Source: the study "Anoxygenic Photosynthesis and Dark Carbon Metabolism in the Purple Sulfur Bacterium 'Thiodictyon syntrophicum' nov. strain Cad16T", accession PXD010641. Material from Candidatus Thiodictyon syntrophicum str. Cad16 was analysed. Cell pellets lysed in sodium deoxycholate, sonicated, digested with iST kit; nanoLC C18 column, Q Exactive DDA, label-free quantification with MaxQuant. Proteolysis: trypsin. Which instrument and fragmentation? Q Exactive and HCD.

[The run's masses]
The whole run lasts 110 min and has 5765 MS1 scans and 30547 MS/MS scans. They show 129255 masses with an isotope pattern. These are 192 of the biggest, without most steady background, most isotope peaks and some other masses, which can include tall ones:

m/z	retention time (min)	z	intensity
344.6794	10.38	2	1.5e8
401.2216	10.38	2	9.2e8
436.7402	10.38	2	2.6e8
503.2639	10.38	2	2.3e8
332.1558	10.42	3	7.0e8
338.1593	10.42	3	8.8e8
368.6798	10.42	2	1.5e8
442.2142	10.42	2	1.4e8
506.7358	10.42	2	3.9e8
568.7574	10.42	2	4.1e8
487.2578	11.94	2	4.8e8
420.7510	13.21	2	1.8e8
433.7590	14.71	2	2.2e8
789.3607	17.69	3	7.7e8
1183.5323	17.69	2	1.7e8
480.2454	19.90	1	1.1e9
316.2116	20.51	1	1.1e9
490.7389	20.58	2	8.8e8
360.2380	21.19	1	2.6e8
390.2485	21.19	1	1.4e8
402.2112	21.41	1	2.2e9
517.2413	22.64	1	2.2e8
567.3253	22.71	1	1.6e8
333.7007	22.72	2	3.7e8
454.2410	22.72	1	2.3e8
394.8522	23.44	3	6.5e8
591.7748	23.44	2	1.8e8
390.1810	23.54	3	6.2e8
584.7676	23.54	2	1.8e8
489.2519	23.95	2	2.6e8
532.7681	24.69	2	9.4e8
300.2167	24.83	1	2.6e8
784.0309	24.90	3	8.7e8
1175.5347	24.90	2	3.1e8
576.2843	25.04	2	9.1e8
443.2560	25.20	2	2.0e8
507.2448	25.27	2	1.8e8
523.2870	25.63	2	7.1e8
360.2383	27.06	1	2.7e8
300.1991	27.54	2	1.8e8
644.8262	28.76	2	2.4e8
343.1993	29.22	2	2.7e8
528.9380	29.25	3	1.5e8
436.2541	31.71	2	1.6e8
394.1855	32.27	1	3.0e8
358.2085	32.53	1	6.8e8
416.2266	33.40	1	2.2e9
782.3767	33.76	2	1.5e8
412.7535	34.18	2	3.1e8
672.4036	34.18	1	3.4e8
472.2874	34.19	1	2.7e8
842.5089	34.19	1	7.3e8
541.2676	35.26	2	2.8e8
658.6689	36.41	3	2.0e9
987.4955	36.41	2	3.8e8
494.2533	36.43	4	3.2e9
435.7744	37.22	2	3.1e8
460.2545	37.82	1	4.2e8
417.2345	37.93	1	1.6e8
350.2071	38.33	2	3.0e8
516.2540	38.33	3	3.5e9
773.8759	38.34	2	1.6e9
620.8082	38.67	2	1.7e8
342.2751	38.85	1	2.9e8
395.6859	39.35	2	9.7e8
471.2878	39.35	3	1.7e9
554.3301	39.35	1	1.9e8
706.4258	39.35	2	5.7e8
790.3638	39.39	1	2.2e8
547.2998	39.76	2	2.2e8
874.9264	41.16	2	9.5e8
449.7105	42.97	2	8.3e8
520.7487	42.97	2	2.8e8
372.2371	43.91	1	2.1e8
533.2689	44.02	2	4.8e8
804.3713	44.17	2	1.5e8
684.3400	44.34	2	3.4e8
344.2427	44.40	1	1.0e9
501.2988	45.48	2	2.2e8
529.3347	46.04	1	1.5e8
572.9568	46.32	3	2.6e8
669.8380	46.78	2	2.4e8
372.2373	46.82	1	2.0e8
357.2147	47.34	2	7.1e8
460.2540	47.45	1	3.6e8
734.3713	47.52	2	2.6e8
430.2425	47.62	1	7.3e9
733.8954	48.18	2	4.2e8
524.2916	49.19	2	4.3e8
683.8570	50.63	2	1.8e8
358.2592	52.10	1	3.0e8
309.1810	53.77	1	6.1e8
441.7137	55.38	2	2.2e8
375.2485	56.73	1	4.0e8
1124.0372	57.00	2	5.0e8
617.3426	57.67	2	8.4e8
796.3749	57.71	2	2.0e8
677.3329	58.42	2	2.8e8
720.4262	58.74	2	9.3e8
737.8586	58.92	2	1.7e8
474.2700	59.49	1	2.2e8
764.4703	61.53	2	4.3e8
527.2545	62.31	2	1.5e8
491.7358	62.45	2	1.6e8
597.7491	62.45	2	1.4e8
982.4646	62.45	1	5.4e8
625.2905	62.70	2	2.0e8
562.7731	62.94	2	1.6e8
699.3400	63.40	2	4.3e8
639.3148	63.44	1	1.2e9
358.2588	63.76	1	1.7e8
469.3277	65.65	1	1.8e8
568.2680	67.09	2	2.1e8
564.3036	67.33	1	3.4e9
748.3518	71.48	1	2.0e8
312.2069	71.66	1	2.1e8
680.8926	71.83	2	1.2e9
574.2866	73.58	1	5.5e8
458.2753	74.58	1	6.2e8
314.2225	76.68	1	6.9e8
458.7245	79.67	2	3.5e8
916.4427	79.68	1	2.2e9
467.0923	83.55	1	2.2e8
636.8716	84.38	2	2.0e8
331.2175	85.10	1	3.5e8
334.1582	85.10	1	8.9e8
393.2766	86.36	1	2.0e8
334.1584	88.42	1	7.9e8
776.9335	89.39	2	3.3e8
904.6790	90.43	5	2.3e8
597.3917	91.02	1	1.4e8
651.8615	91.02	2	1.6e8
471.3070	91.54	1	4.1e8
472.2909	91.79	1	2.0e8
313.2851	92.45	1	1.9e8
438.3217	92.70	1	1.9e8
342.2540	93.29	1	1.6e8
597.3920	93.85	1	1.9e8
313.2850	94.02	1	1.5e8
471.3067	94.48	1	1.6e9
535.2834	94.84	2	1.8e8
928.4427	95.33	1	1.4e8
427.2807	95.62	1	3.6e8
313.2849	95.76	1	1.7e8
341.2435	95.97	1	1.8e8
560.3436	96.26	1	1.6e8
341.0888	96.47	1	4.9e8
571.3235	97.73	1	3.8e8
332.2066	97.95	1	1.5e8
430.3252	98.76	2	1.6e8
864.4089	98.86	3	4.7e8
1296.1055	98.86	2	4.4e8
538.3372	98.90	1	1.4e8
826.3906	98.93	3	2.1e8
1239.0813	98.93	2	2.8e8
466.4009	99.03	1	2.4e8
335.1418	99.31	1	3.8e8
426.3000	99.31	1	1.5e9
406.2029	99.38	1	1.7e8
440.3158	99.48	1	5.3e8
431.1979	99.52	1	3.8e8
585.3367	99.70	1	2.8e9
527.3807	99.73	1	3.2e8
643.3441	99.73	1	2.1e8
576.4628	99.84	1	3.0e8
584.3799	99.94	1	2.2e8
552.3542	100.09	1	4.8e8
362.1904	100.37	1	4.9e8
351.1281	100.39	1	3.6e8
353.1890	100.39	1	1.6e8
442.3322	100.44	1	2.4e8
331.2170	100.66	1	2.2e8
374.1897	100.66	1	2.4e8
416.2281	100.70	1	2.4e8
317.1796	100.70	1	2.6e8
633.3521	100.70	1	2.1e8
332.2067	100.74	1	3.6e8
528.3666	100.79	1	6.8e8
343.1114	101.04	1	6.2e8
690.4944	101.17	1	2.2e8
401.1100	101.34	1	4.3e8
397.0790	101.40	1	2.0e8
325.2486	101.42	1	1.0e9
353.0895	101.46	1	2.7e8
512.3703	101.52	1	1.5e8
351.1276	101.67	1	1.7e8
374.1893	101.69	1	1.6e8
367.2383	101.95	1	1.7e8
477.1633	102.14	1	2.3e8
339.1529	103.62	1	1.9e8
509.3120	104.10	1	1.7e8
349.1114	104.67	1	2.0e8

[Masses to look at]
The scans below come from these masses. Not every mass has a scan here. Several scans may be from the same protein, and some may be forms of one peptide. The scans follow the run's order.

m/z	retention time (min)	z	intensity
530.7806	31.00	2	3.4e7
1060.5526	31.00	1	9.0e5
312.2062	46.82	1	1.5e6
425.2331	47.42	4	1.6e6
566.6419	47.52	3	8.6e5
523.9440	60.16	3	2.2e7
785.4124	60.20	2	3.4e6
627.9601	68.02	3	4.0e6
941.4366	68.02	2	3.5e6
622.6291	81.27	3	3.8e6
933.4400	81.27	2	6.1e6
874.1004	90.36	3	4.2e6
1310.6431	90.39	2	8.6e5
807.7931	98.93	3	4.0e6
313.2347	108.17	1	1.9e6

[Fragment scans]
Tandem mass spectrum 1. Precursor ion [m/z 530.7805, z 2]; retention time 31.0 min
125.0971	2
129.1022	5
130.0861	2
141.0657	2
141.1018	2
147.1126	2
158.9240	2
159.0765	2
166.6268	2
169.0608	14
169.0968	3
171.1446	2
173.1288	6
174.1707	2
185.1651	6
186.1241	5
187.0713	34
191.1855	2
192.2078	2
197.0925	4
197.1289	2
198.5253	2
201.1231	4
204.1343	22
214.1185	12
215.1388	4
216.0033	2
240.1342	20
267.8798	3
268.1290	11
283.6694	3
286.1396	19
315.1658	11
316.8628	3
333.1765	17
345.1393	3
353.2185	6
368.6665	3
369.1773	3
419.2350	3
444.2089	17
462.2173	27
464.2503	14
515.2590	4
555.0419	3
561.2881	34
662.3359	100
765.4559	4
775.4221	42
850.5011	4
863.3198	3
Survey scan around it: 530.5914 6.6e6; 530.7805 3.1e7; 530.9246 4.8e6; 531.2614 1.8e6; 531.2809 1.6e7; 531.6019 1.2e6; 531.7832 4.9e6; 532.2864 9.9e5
Marked peaks: y1+ +K = 147.11, y2+ +G = 204.13, y3+ +E = 333.18, y4+ +E = 462.22, y5+ +V = 561.29, y6+ +T = 662.34, y7+ +I = 775.42, b2+ +EG = 187.07, b3+ +V = 286.14, y1-H2O+ = 129.10, y1-NH3+ = 130.09, y2-H2O+ = 186.12, y3-H2O+ = 315.17, y4-H2O+ = 444.21, b2-H2O+ = 169.06, b3-H2O+ = 268.13, a2+ = 159.08, internal TV-CO = 173.13, internal IT-H2O = 197.13, internal TV = 201.12, internal IT = 215.14
Proposed peptides:
* EGVITVEEGK: 99%

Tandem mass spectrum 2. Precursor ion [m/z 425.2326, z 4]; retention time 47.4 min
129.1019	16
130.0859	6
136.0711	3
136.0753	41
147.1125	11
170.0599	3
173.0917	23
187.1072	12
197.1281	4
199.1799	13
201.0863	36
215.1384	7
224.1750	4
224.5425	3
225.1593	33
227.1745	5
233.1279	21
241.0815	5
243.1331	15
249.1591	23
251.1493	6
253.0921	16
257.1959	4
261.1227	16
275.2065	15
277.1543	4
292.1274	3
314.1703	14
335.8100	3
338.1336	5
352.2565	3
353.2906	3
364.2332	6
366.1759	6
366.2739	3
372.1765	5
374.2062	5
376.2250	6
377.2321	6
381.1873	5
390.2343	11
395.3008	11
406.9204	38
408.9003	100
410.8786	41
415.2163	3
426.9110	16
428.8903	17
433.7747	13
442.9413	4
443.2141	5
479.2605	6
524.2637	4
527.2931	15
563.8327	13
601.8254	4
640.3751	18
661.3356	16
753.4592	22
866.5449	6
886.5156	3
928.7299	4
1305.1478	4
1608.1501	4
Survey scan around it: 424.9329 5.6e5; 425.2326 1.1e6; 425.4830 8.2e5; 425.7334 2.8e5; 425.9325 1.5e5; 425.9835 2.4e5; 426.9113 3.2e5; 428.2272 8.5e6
Marked peaks: y1+ +K = 147.11, y2+ +K = 275.21, y3+ +D = 390.23, y4+ +H = 527.29, y5+ +L = 640.38, y6+ +L = 753.46, y6++ = 377.23, y7+ +I = 866.54, y7++ = 433.77, y9++ +PY = 563.83, y9+++ = 376.23, b2+ +AE = 201.09, b3+ +L = 314.17, b4+ +E = 443.21, y1-H2O+ = 129.10, y1-NH3+ = 130.09, y2-H2O+ = 257.20, y3-NH3++ = 187.11, a2+ = 173.09, a4+ = 415.22, internal LLH = 364.23, internal LHD = 366.18, internal ELE = 372.18, internal PYI = 374.21, internal HDK = 381.19, internal LLHD = 479.26, immonium Y = 136.08
Proposed peptides:
* AELEEPYILLHDKK: 99%

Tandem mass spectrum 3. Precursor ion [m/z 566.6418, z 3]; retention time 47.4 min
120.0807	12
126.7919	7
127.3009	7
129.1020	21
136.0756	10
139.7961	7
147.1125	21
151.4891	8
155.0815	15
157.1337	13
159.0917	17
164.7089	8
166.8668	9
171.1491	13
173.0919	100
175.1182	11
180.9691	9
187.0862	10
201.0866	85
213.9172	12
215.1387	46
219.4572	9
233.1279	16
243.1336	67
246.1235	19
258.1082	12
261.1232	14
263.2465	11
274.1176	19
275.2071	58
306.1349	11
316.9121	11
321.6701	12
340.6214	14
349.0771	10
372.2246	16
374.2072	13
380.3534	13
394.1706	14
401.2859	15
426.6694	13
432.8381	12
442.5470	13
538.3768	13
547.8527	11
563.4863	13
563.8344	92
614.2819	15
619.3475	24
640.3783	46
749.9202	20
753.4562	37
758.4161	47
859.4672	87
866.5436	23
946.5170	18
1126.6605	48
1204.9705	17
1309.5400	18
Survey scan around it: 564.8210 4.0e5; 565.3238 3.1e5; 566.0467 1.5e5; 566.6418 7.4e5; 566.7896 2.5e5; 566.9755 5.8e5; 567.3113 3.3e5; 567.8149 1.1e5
The same neutral mass as scan 2, at another charge and at about the same time. Shared peaks include that scan's b2+, y1+, y2+, y5+, y6+, y7+ and y9++.
Marked peaks: y1+ +K = 147.11, y2+ +K = 275.21, y5+ +LHD = 640.38, y6+ +L = 753.46, y7+ +I = 866.54, y9+ +PY = 1126.66, y9++ = 563.83, b2+ +AE = 201.09, y1-H2O+ = 129.10, y3-H2O+ = 372.22, y10-H2O++ = 619.35, a2+ = 173.09, internal EL-CO = 215.14, internal PY-CO = 233.13, internal EL = 243.13, internal PY = 261.12, internal PYI = 374.21, immonium Y = 136.08
Proposed peptides:
* AELEEPYILLHDKK: 99%

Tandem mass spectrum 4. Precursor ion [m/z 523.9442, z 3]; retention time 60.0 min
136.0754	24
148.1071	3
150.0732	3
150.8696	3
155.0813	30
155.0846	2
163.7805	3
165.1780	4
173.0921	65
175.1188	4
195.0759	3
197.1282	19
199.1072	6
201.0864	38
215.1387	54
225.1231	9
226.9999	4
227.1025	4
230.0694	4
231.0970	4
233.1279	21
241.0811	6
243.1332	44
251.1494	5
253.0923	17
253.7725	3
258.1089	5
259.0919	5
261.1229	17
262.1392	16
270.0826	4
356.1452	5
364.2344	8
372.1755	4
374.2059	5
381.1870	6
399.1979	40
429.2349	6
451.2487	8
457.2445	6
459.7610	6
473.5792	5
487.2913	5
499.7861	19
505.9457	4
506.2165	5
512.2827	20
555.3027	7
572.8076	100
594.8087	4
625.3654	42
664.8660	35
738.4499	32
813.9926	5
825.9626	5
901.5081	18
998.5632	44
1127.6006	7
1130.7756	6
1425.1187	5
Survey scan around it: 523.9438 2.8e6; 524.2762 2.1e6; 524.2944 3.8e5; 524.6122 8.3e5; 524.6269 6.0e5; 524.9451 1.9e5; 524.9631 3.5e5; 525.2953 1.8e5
Relative to scan 2, the neutral mass is about 128.09 Da lighter. The peaks in common include that scan's b2+. Shifted by that mass: that scan's y3+ to 262.14 (y2+ here), y4+ to 399.20 (y3+ here), y5+ to 512.28 (y4+ here), y6+ to 625.37 (y5+ here), y7+ to 738.45 (y6+ here).
Marked peaks: y2+ +DK = 262.14, y3+ +H = 399.20, y4+ +L = 512.28, y5+ +L = 625.37, y6+ +I = 738.45, y7+ +Y = 901.51, y8+ +P = 998.56, y8++ = 499.79, y9+ +E = 1127.60, b2+ +AE = 201.09, y3-H2O+ = 381.19, y9-H2O++ = 555.30, a2+ = 173.09, internal EP-CO = 199.11, internal EL-CO = 215.14, internal EL-H2O = 225.12, internal EP = 227.10, internal EE-CO = 231.10, internal PY-CO = 233.13, internal EE-H2O = 241.08, internal EL = 243.13, internal LH = 251.15, internal HD = 253.09, internal EE = 259.09, internal PY = 261.12, internal EEP = 356.15, internal LLH = 364.23, internal ELE = 372.18, internal PYI = 374.21, internal PYIL = 487.29, immonium Y = 136.08
Proposed peptides:
* AELEEPYILLHDK: 99%

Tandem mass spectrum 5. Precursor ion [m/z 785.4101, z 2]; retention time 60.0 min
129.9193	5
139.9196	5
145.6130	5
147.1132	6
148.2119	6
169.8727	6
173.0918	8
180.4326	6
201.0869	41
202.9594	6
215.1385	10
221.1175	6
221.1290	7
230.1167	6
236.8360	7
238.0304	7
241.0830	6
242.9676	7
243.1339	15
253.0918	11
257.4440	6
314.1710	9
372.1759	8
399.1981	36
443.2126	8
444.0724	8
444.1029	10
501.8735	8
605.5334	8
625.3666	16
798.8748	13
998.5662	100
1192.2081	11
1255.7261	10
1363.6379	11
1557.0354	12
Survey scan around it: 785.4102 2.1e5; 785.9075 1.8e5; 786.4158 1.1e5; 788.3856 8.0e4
Same neutral mass as scan 4, in a different charge state and at about the same time. Recurring here: that scan's b2+, y3+, y5+ and y8+.
Marked peaks: y1+ +K = 147.11, y3+ +HD = 399.20, y5+ +LL = 625.37, y8+ +PYI = 998.57, b2+ +AE = 201.09, b3+ +L = 314.17, b4+ +E = 443.21, a2+ = 173.09, internal EL-CO = 215.14, internal EL = 243.13, internal HD = 253.09, internal ELE = 372.18
Proposed peptides:
* AELEEPYILLHDK: 99%

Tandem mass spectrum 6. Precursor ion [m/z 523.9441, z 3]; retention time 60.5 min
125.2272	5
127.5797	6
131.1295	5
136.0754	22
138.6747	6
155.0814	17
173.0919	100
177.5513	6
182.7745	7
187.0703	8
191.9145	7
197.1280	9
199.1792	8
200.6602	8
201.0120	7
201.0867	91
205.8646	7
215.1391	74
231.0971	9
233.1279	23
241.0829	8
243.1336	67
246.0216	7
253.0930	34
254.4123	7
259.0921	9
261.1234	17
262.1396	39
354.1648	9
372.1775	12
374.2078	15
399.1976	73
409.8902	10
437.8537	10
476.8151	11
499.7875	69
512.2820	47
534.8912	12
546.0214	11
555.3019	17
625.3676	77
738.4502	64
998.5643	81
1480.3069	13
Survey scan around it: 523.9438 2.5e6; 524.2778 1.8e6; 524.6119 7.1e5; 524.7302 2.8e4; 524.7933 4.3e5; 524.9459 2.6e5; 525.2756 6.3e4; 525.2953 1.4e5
Same precursor as scan 4. The peaks in common include that scan's b2+, y2+, y3+, y4+, y5+, y6+, y8+ and y8++.
Marked peaks: y2+ +DK = 262.14, y3+ +H = 399.20, y4+ +L = 512.28, y5+ +L = 625.37, y6+ +I = 738.45, y8+ +PY = 998.56, y8++ = 499.79, b2+ +AE = 201.09, y9-H2O++ = 555.30, a2+ = 173.09, internal EL-CO = 215.14, internal EE-CO = 231.10, internal PY-CO = 233.13, internal EE-H2O = 241.08, internal EL = 243.13, internal HD = 253.09, internal EE = 259.09, internal PY = 261.12, internal ELE-H2O = 354.16, internal ELE = 372.18, internal PYI = 374.21, immonium Y = 136.08
Proposed peptides:
* AELEEPYILLHDK: 99%

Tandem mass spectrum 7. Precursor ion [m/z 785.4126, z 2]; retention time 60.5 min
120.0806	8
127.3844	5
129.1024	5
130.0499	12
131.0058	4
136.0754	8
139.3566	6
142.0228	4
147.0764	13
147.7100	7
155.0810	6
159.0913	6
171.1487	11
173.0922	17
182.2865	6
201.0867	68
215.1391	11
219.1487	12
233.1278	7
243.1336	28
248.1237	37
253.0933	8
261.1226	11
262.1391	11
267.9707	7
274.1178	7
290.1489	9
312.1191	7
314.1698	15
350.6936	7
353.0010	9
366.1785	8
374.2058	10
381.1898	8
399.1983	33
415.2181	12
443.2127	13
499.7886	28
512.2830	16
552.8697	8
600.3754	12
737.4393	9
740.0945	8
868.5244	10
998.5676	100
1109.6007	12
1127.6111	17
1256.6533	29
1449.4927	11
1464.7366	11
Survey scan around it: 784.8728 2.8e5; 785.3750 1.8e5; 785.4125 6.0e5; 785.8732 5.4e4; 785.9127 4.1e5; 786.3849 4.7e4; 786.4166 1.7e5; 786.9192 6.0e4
The same neutral mass as scan 4, at another charge. The peaks in common include scan 4's b2+, y2+, y3+, y4+, y8+, y8++ and y9+.
Marked peaks: y2+ +DK = 262.14, y3+ +H = 399.20, y4+ +L = 512.28, y8+ = 998.57, y8++ = 499.79, y9+ +E = 1127.61, y10+ +E = 1256.65, b2+ +AE = 201.09, b3+ +L = 314.17, b4+ +E = 443.21, y1-H2O+ = 129.10, y3-H2O+ = 381.19, y9-H2O+ = 1109.60, a2+ = 173.09, a4+ = 415.22, internal EL-CO = 215.14, internal PY-CO = 233.13, internal EL = 243.13, internal HD = 253.09, internal PY = 261.12, internal LHD = 366.18, internal PYI = 374.21, internal PYILL = 600.38, internal PYILLH = 737.44, immonium Y = 136.08
Proposed peptides:
* AELEEPYILLHDK: 99%

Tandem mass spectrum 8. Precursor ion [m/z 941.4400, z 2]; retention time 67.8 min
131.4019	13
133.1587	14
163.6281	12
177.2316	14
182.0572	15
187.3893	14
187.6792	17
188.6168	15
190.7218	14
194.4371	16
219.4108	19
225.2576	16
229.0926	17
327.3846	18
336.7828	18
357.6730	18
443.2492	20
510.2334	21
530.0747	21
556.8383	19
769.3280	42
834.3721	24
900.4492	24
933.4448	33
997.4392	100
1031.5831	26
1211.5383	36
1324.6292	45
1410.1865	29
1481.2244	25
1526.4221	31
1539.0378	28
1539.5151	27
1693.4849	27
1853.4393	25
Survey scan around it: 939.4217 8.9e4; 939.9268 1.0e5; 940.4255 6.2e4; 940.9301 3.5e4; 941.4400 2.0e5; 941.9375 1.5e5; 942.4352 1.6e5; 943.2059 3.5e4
Marked peaks: y6+ = 769.33, y8+ +VE = 997.44, y10+ +DV = 1211.54, y11+ +L = 1324.63, y7-CH4SO+ = 834.37, y8-CH4SO+ = 933.44
Proposed peptides:
* SLNNELDVVEGM(ox)QFDR: 90%

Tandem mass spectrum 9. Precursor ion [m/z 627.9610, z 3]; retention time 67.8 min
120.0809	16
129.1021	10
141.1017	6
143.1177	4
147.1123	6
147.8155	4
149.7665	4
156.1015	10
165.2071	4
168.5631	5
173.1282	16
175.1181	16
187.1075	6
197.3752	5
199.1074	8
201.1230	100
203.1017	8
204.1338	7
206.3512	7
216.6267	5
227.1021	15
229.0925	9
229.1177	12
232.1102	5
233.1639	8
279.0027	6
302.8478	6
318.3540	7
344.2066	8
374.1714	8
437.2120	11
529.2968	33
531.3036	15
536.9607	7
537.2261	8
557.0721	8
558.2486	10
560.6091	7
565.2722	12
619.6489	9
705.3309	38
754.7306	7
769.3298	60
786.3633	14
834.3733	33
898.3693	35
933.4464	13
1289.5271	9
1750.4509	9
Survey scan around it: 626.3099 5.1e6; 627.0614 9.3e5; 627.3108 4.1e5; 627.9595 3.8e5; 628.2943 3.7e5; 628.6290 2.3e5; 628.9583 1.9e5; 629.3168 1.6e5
Marked peaks: y1+ +R = 175.12, y3+ +FD = 437.21, y4+ +Q = 565.27, y6+ +GM(ox) = 769.33, y7+ +E = 898.37, b2+ +SL = 201.12, b5+ +NNE = 558.25, b7+ +LD = 786.36, y6-CH4SO+ = 705.33, y7-CH4SO+ = 834.37, y8-CH4SO+ = 933.45, a2+ = 173.13, internal NN = 229.09, internal LD = 229.12, immonium F = 120.08
Proposed peptides:
* SLNNELDVVEGM(ox)QFDR: 99%

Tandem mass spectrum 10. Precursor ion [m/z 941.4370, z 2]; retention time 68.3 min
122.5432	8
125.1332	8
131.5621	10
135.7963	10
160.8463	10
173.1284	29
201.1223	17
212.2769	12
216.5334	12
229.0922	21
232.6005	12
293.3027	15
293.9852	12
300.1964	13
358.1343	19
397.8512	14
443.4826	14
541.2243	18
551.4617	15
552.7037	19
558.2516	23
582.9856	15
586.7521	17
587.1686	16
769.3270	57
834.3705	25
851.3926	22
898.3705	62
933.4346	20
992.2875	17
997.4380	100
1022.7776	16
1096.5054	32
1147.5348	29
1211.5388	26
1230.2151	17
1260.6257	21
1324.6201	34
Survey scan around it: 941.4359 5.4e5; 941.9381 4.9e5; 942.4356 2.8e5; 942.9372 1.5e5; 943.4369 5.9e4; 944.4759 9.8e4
Same neutral mass as scan 9, in a different charge state and at about the same time. Recurring here: scan 9's b2+, b5+, y6+ and y7+.
Marked peaks: y6+ = 769.33, y7+ +E = 898.37, y8+ +V = 997.44, y9+ +V = 1096.51, y10+ +D = 1211.54, y11+ +L = 1324.62, b2+ +SL = 201.12, b5+ +NNE = 558.25, y7-CH4SO+ = 834.37, y8-CH4SO+ = 933.43, y10-CH4SO+ = 1147.53, y11-CH4SO+ = 1260.63, b5-NH3+ = 541.22, a2+ = 173.13, internal NN = 229.09, internal NNE = 358.13
Proposed peptides:
* SLNNELDVVEGM(ox)QFDR: 90%

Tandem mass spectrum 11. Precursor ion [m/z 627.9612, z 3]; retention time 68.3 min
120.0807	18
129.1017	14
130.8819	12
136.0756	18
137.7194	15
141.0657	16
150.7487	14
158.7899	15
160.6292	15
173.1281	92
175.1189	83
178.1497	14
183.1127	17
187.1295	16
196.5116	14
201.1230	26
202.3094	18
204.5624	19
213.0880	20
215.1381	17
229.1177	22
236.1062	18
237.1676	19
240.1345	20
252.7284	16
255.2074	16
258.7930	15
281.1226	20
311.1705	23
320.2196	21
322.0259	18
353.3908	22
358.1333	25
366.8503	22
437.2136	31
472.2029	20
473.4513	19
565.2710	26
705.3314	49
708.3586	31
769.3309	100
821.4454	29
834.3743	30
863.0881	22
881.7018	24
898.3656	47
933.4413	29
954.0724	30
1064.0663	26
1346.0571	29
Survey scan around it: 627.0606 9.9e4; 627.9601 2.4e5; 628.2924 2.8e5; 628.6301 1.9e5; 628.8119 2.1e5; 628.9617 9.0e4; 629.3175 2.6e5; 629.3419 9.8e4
Same precursor as scan 9. Recurring here: that scan's b2+, y1+, y3+, y4+, y6+ and y7+.
Marked peaks: y1+ +R = 175.12, y3+ +FD = 437.21, y4+ +Q = 565.27, y6+ +GM(ox) = 769.33, y7+ +E = 898.37, b2+ +SL = 201.12, y6-CH4SO+ = 705.33, y7-CH4SO+ = 834.37, y8-CH4SO+ = 933.44, b2-H2O+ = 183.11, a2+ = 173.13, internal NNE = 358.13, internal NELD = 472.20, immonium F = 120.08
Proposed peptides:
* SLNNELDVVEGM(ox)QFDR: 90%

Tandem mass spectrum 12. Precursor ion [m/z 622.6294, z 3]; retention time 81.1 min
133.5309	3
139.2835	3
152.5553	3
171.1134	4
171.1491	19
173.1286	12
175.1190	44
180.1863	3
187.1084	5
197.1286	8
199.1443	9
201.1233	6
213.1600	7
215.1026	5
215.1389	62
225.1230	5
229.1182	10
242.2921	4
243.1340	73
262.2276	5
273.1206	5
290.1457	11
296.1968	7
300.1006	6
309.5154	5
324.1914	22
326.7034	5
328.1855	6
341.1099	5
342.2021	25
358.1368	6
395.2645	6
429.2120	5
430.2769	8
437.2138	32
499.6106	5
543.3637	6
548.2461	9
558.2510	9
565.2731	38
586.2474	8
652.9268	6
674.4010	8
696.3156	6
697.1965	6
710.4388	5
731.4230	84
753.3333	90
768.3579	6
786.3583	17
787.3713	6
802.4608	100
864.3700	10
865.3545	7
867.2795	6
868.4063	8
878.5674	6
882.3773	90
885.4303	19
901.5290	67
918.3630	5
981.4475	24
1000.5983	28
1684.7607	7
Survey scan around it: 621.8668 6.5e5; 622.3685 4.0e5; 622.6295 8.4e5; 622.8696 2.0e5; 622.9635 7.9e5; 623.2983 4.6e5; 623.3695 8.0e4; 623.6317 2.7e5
Relative to scan 10, the neutral mass is about 15.99 Da lighter. Shared peaks include scan 10's b2+ and b5+. Shifted by that mass: scan 10's y6+ to 753.33, y7+ to 882.38, y8+ to 981.45.
Marked peaks: y1+ +R = 175.12, y2+ +D = 290.15, y3+ +F = 437.21, y4+ +Q = 565.27, y5+ +M = 696.32, y6+ +G = 753.33, y7+ +E = 882.38, y8+ +V = 981.45, b2+ +SL = 201.12, b4+ +NN = 429.21, b5+ +E = 558.25, b7+ +LD = 786.36, b8+ +V = 885.43, y2-NH3+ = 273.12, y4-NH3+ = 548.25, y7-H2O+ = 864.37, y7-NH3+ = 865.35, b7-H2O+ = 768.36, b8-NH3+ = 868.41, a2+ = 173.13, internal LDV = 328.19, internal NNE = 358.14
Proposed peptides:
* SLNNELDVVEGMQFDR: 99%
Probable co-eluting peptide: ELVVAGMLIAAR [z=2] - b2+ = 243.13, b3+ = 342.20, y4+ = 430.28, y5+ = 543.36, y6+ = 674.40, y7+ = 731.42, y8+ = 802.46, y9+ = 901.53, y10+ = 1000.60

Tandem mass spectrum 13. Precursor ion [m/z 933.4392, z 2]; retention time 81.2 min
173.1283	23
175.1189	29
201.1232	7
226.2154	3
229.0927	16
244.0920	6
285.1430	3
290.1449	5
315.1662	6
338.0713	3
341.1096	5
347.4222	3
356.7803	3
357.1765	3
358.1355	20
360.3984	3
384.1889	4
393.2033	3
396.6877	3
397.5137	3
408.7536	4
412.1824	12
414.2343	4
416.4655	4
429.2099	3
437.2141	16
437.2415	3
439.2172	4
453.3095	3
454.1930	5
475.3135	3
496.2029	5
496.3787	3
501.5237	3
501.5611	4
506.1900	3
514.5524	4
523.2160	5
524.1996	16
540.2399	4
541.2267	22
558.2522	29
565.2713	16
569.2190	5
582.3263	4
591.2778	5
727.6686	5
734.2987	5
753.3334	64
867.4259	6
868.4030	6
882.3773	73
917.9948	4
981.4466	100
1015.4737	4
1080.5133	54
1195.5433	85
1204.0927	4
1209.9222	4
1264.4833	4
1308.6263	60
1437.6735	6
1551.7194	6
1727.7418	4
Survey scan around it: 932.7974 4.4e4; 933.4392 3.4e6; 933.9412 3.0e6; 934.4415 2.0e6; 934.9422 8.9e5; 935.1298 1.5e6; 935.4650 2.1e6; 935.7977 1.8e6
Same neutral mass as scan 12, in a different charge state and at about the same time. Shared peaks include scan 12's b5+, y1+, y2+, y3+, y4+, y6+, y7+ and y8+.
Marked peaks: y1+ +R = 175.12, y2+ +D = 290.14, y3+ +F = 437.21, y4+ +Q = 565.27, y6+ +GM = 753.33, y7+ +E = 882.38, y8+ +V = 981.45, y9+ +V = 1080.51, y10+ +D = 1195.54, y11+ +L = 1308.63, y12+ +E = 1437.67, y13+ +N = 1551.72, b2+ +SL = 201.12, b3+ +N = 315.17, b4+ +N = 429.21, b5+ +E = 558.25, b4-NH3+ = 412.18, b5-H2O+ = 540.24, b5-NH3+ = 541.23, b8-H2O+ = 867.43, b8-NH3+ = 868.40, a2+ = 173.13, internal NN = 229.09, internal NE = 244.09, internal NEL = 357.18, internal NNE = 358.14
Proposed peptides:
* SLNNELDVVEGMQFDR: 99%

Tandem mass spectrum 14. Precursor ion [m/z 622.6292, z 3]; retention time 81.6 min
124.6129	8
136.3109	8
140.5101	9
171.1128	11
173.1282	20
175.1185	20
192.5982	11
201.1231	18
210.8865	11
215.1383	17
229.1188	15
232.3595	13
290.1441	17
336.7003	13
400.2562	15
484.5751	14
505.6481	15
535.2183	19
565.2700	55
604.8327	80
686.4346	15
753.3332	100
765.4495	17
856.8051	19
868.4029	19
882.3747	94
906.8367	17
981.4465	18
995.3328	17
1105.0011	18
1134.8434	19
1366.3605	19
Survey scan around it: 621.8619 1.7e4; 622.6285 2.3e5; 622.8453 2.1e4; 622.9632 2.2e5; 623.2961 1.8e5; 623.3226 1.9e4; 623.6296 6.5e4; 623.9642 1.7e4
The same precursor as scan 12. Shared peaks include that scan's b2+, y1+, y2+, y4+, y6+, y7+ and y8+.
Marked peaks: y1+ +R = 175.12, y2+ +D = 290.14, y4+ +QF = 565.27, y6+ +GM = 753.33, y7+ +E = 882.37, y8+ +V = 981.45, b2+ +SL = 201.12, b8-NH3+ = 868.40, a2+ = 173.13, internal LD = 229.12
Proposed peptides:
* SLNNELDVVEGMQFDR: 90%

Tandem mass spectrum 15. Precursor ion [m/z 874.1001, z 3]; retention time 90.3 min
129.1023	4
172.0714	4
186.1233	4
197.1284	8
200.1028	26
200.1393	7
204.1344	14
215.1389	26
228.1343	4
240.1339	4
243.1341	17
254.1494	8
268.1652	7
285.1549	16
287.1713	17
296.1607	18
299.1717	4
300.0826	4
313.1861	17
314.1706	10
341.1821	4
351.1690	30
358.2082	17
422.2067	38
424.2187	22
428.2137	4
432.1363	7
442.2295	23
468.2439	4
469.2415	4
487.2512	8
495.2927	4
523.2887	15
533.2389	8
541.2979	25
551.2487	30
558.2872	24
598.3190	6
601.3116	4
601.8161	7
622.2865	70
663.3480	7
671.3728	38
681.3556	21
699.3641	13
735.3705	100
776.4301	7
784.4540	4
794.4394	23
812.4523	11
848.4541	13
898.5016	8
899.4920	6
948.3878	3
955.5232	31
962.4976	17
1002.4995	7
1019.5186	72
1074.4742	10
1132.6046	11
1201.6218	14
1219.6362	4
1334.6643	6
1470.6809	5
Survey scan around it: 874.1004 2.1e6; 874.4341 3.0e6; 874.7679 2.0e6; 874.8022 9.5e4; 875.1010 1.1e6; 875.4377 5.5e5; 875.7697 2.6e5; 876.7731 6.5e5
Marked peaks: y2+ +GK = 204.13, y3+ +M(ox) = 351.17, y4+ +A = 422.21, y5+ +E = 551.25, y6+ +A = 622.29, y7+ +I = 735.37, y8+ +I = 848.45, y9+ +N = 962.50, y10+ +G = 1019.52, y11+ +I = 1132.60, y12+ +S = 1219.64, y13+ +D = 1334.66, b2+ +EI = 243.13, b3+ +A = 314.17, b4+ +Q = 442.23, b5+ +V = 541.30, b6+ +G = 598.32, b7+ +T = 699.36, b8+ +I = 812.45, y1-H2O+ = 129.10, y2-H2O+ = 186.12, y3-CH4SO+ = 287.17, y4-CH4SO+ = 358.21, y5-CH4SO+ = 487.25, y5-H2O+ = 533.24, y9-CH4SO+ = 898.50, y10-CH4SO+ = 955.52, y10-NH3+ = 1002.50, y11-NH3++ = 558.29, y12-H2O+ = 1201.62, y12-H2O++ = 601.31, b3-H2O+ = 296.16, b4-H2O+ = 424.22, b5-H2O+ = 523.29, b7-H2O+ = 681.36, b8-H2O+ = 794.44, b15-H2O+ = 1470.68, a2+ = 215.14, a7+ = 671.37, a8+ = 784.45, internal GN = 172.07, internal AQ = 200.10, internal QV-CO = 200.14, internal QV = 228.13, internal QVG = 285.15, internal AQV = 299.17, internal IAQ = 313.19, internal NSDD = 432.14
Proposed peptides:
* EIAQVGTISANSDDSIGNIIAEAM(ox)GK: 99%

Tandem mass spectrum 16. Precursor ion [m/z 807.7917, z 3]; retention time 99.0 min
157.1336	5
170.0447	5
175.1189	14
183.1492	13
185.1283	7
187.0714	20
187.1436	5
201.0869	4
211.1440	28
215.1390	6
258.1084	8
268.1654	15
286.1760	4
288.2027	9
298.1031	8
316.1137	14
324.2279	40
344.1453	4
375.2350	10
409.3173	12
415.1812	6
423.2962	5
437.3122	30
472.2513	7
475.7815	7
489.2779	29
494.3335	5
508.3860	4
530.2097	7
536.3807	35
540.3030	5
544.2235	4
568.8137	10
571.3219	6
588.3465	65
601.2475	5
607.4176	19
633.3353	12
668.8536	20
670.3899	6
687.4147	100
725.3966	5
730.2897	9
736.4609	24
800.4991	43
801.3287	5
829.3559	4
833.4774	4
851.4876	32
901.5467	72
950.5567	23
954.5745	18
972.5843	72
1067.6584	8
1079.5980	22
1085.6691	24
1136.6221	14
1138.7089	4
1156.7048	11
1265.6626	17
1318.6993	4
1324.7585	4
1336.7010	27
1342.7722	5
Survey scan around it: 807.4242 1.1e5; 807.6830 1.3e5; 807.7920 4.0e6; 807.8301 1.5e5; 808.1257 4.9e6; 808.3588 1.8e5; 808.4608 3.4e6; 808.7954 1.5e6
Marked peaks: y1+ +R = 175.12, y2+ +L = 288.20, y3+ +S = 375.24, y4+ +N = 489.28, y5+ +V = 588.35, y6+ +V = 687.41, y7+ +L = 800.50, y8+ +T = 901.55, y9+ +A = 972.58, y10+ +L = 1085.67, y11+ +A = 1156.70, y13+ +GE = 1342.77, b2+ +PL = 211.14, b3+ +L = 324.23, b4+ +I = 437.31, b5+ +V = 536.38, b6+ +A = 607.42, b7+ +E = 736.46, b8+ +D = 851.49, b9+ +V = 950.56, b10+ +E = 1079.60, b11+ +G = 1136.62, b12+ +E = 1265.66, b13+ +A = 1336.70, y4-NH3+ = 472.25, y5-NH3+ = 571.32, y6-NH3+ = 670.39, y9-H2O+ = 954.57, y10-H2O+ = 1067.66, y13-H2O+ = 1324.76, b8-H2O+ = 833.48, b13-H2O+ = 1318.70, a2+ = 183.15, a4+ = 409.32, a5+ = 508.39, internal AL-CO = 157.13, internal AL = 185.13, internal EG = 187.07, internal TL-CO = 187.14, internal AE = 201.09, internal TL = 215.14, internal GEA = 258.11, internal LAT-H2O = 268.17, internal LAT = 286.18, internal AED-H2O = 298.10, internal AED = 316.11, internal EDV = 344.15, internal VAED = 415.18
Proposed peptides:
* PLLIVAEDVEGEALATLVVNSLR: 99%

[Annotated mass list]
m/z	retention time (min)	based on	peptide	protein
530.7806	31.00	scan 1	EGVITVEEGK	groEL
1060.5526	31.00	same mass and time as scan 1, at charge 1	EGVITVEEGK	groEL
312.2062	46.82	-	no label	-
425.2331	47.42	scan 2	AELEEPYILLHDKK	groEL
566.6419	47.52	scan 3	AELEEPYILLHDKK	groEL
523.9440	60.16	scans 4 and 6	AELEEPYILLHDK	groEL
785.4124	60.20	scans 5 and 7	AELEEPYILLHDK	groEL
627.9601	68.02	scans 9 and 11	SLNNELDVVEGM(ox)QFDR	groEL
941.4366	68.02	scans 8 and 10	SLNNELDVVEGM(ox)QFDR	groEL
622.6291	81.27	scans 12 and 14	SLNNELDVVEGMQFDR	groEL
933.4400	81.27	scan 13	SLNNELDVVEGMQFDR	groEL
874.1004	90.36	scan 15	EIAQVGTISANSDDSIGNIIAEAM(ox)GK	groEL
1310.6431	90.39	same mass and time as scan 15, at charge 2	EIAQVGTISANSDDSIGNIIAEAM(ox)GK	groEL
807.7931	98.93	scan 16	PLLIVAEDVEGEALATLVVNSLR	groEL
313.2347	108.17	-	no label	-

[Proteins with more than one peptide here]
- Scans 1, 2, 3, 4, 5, 6, 7, 8, 9, 10, 11, 12, 13, 14, 15 and 16: 6 peptides of Chaperonin GroEL (groEL, A0A2K8UEQ2, Candidatus Thiodictyon). These scans cover residues 143-168, 172-197, 213-226 and 246-268 of its 553 residues.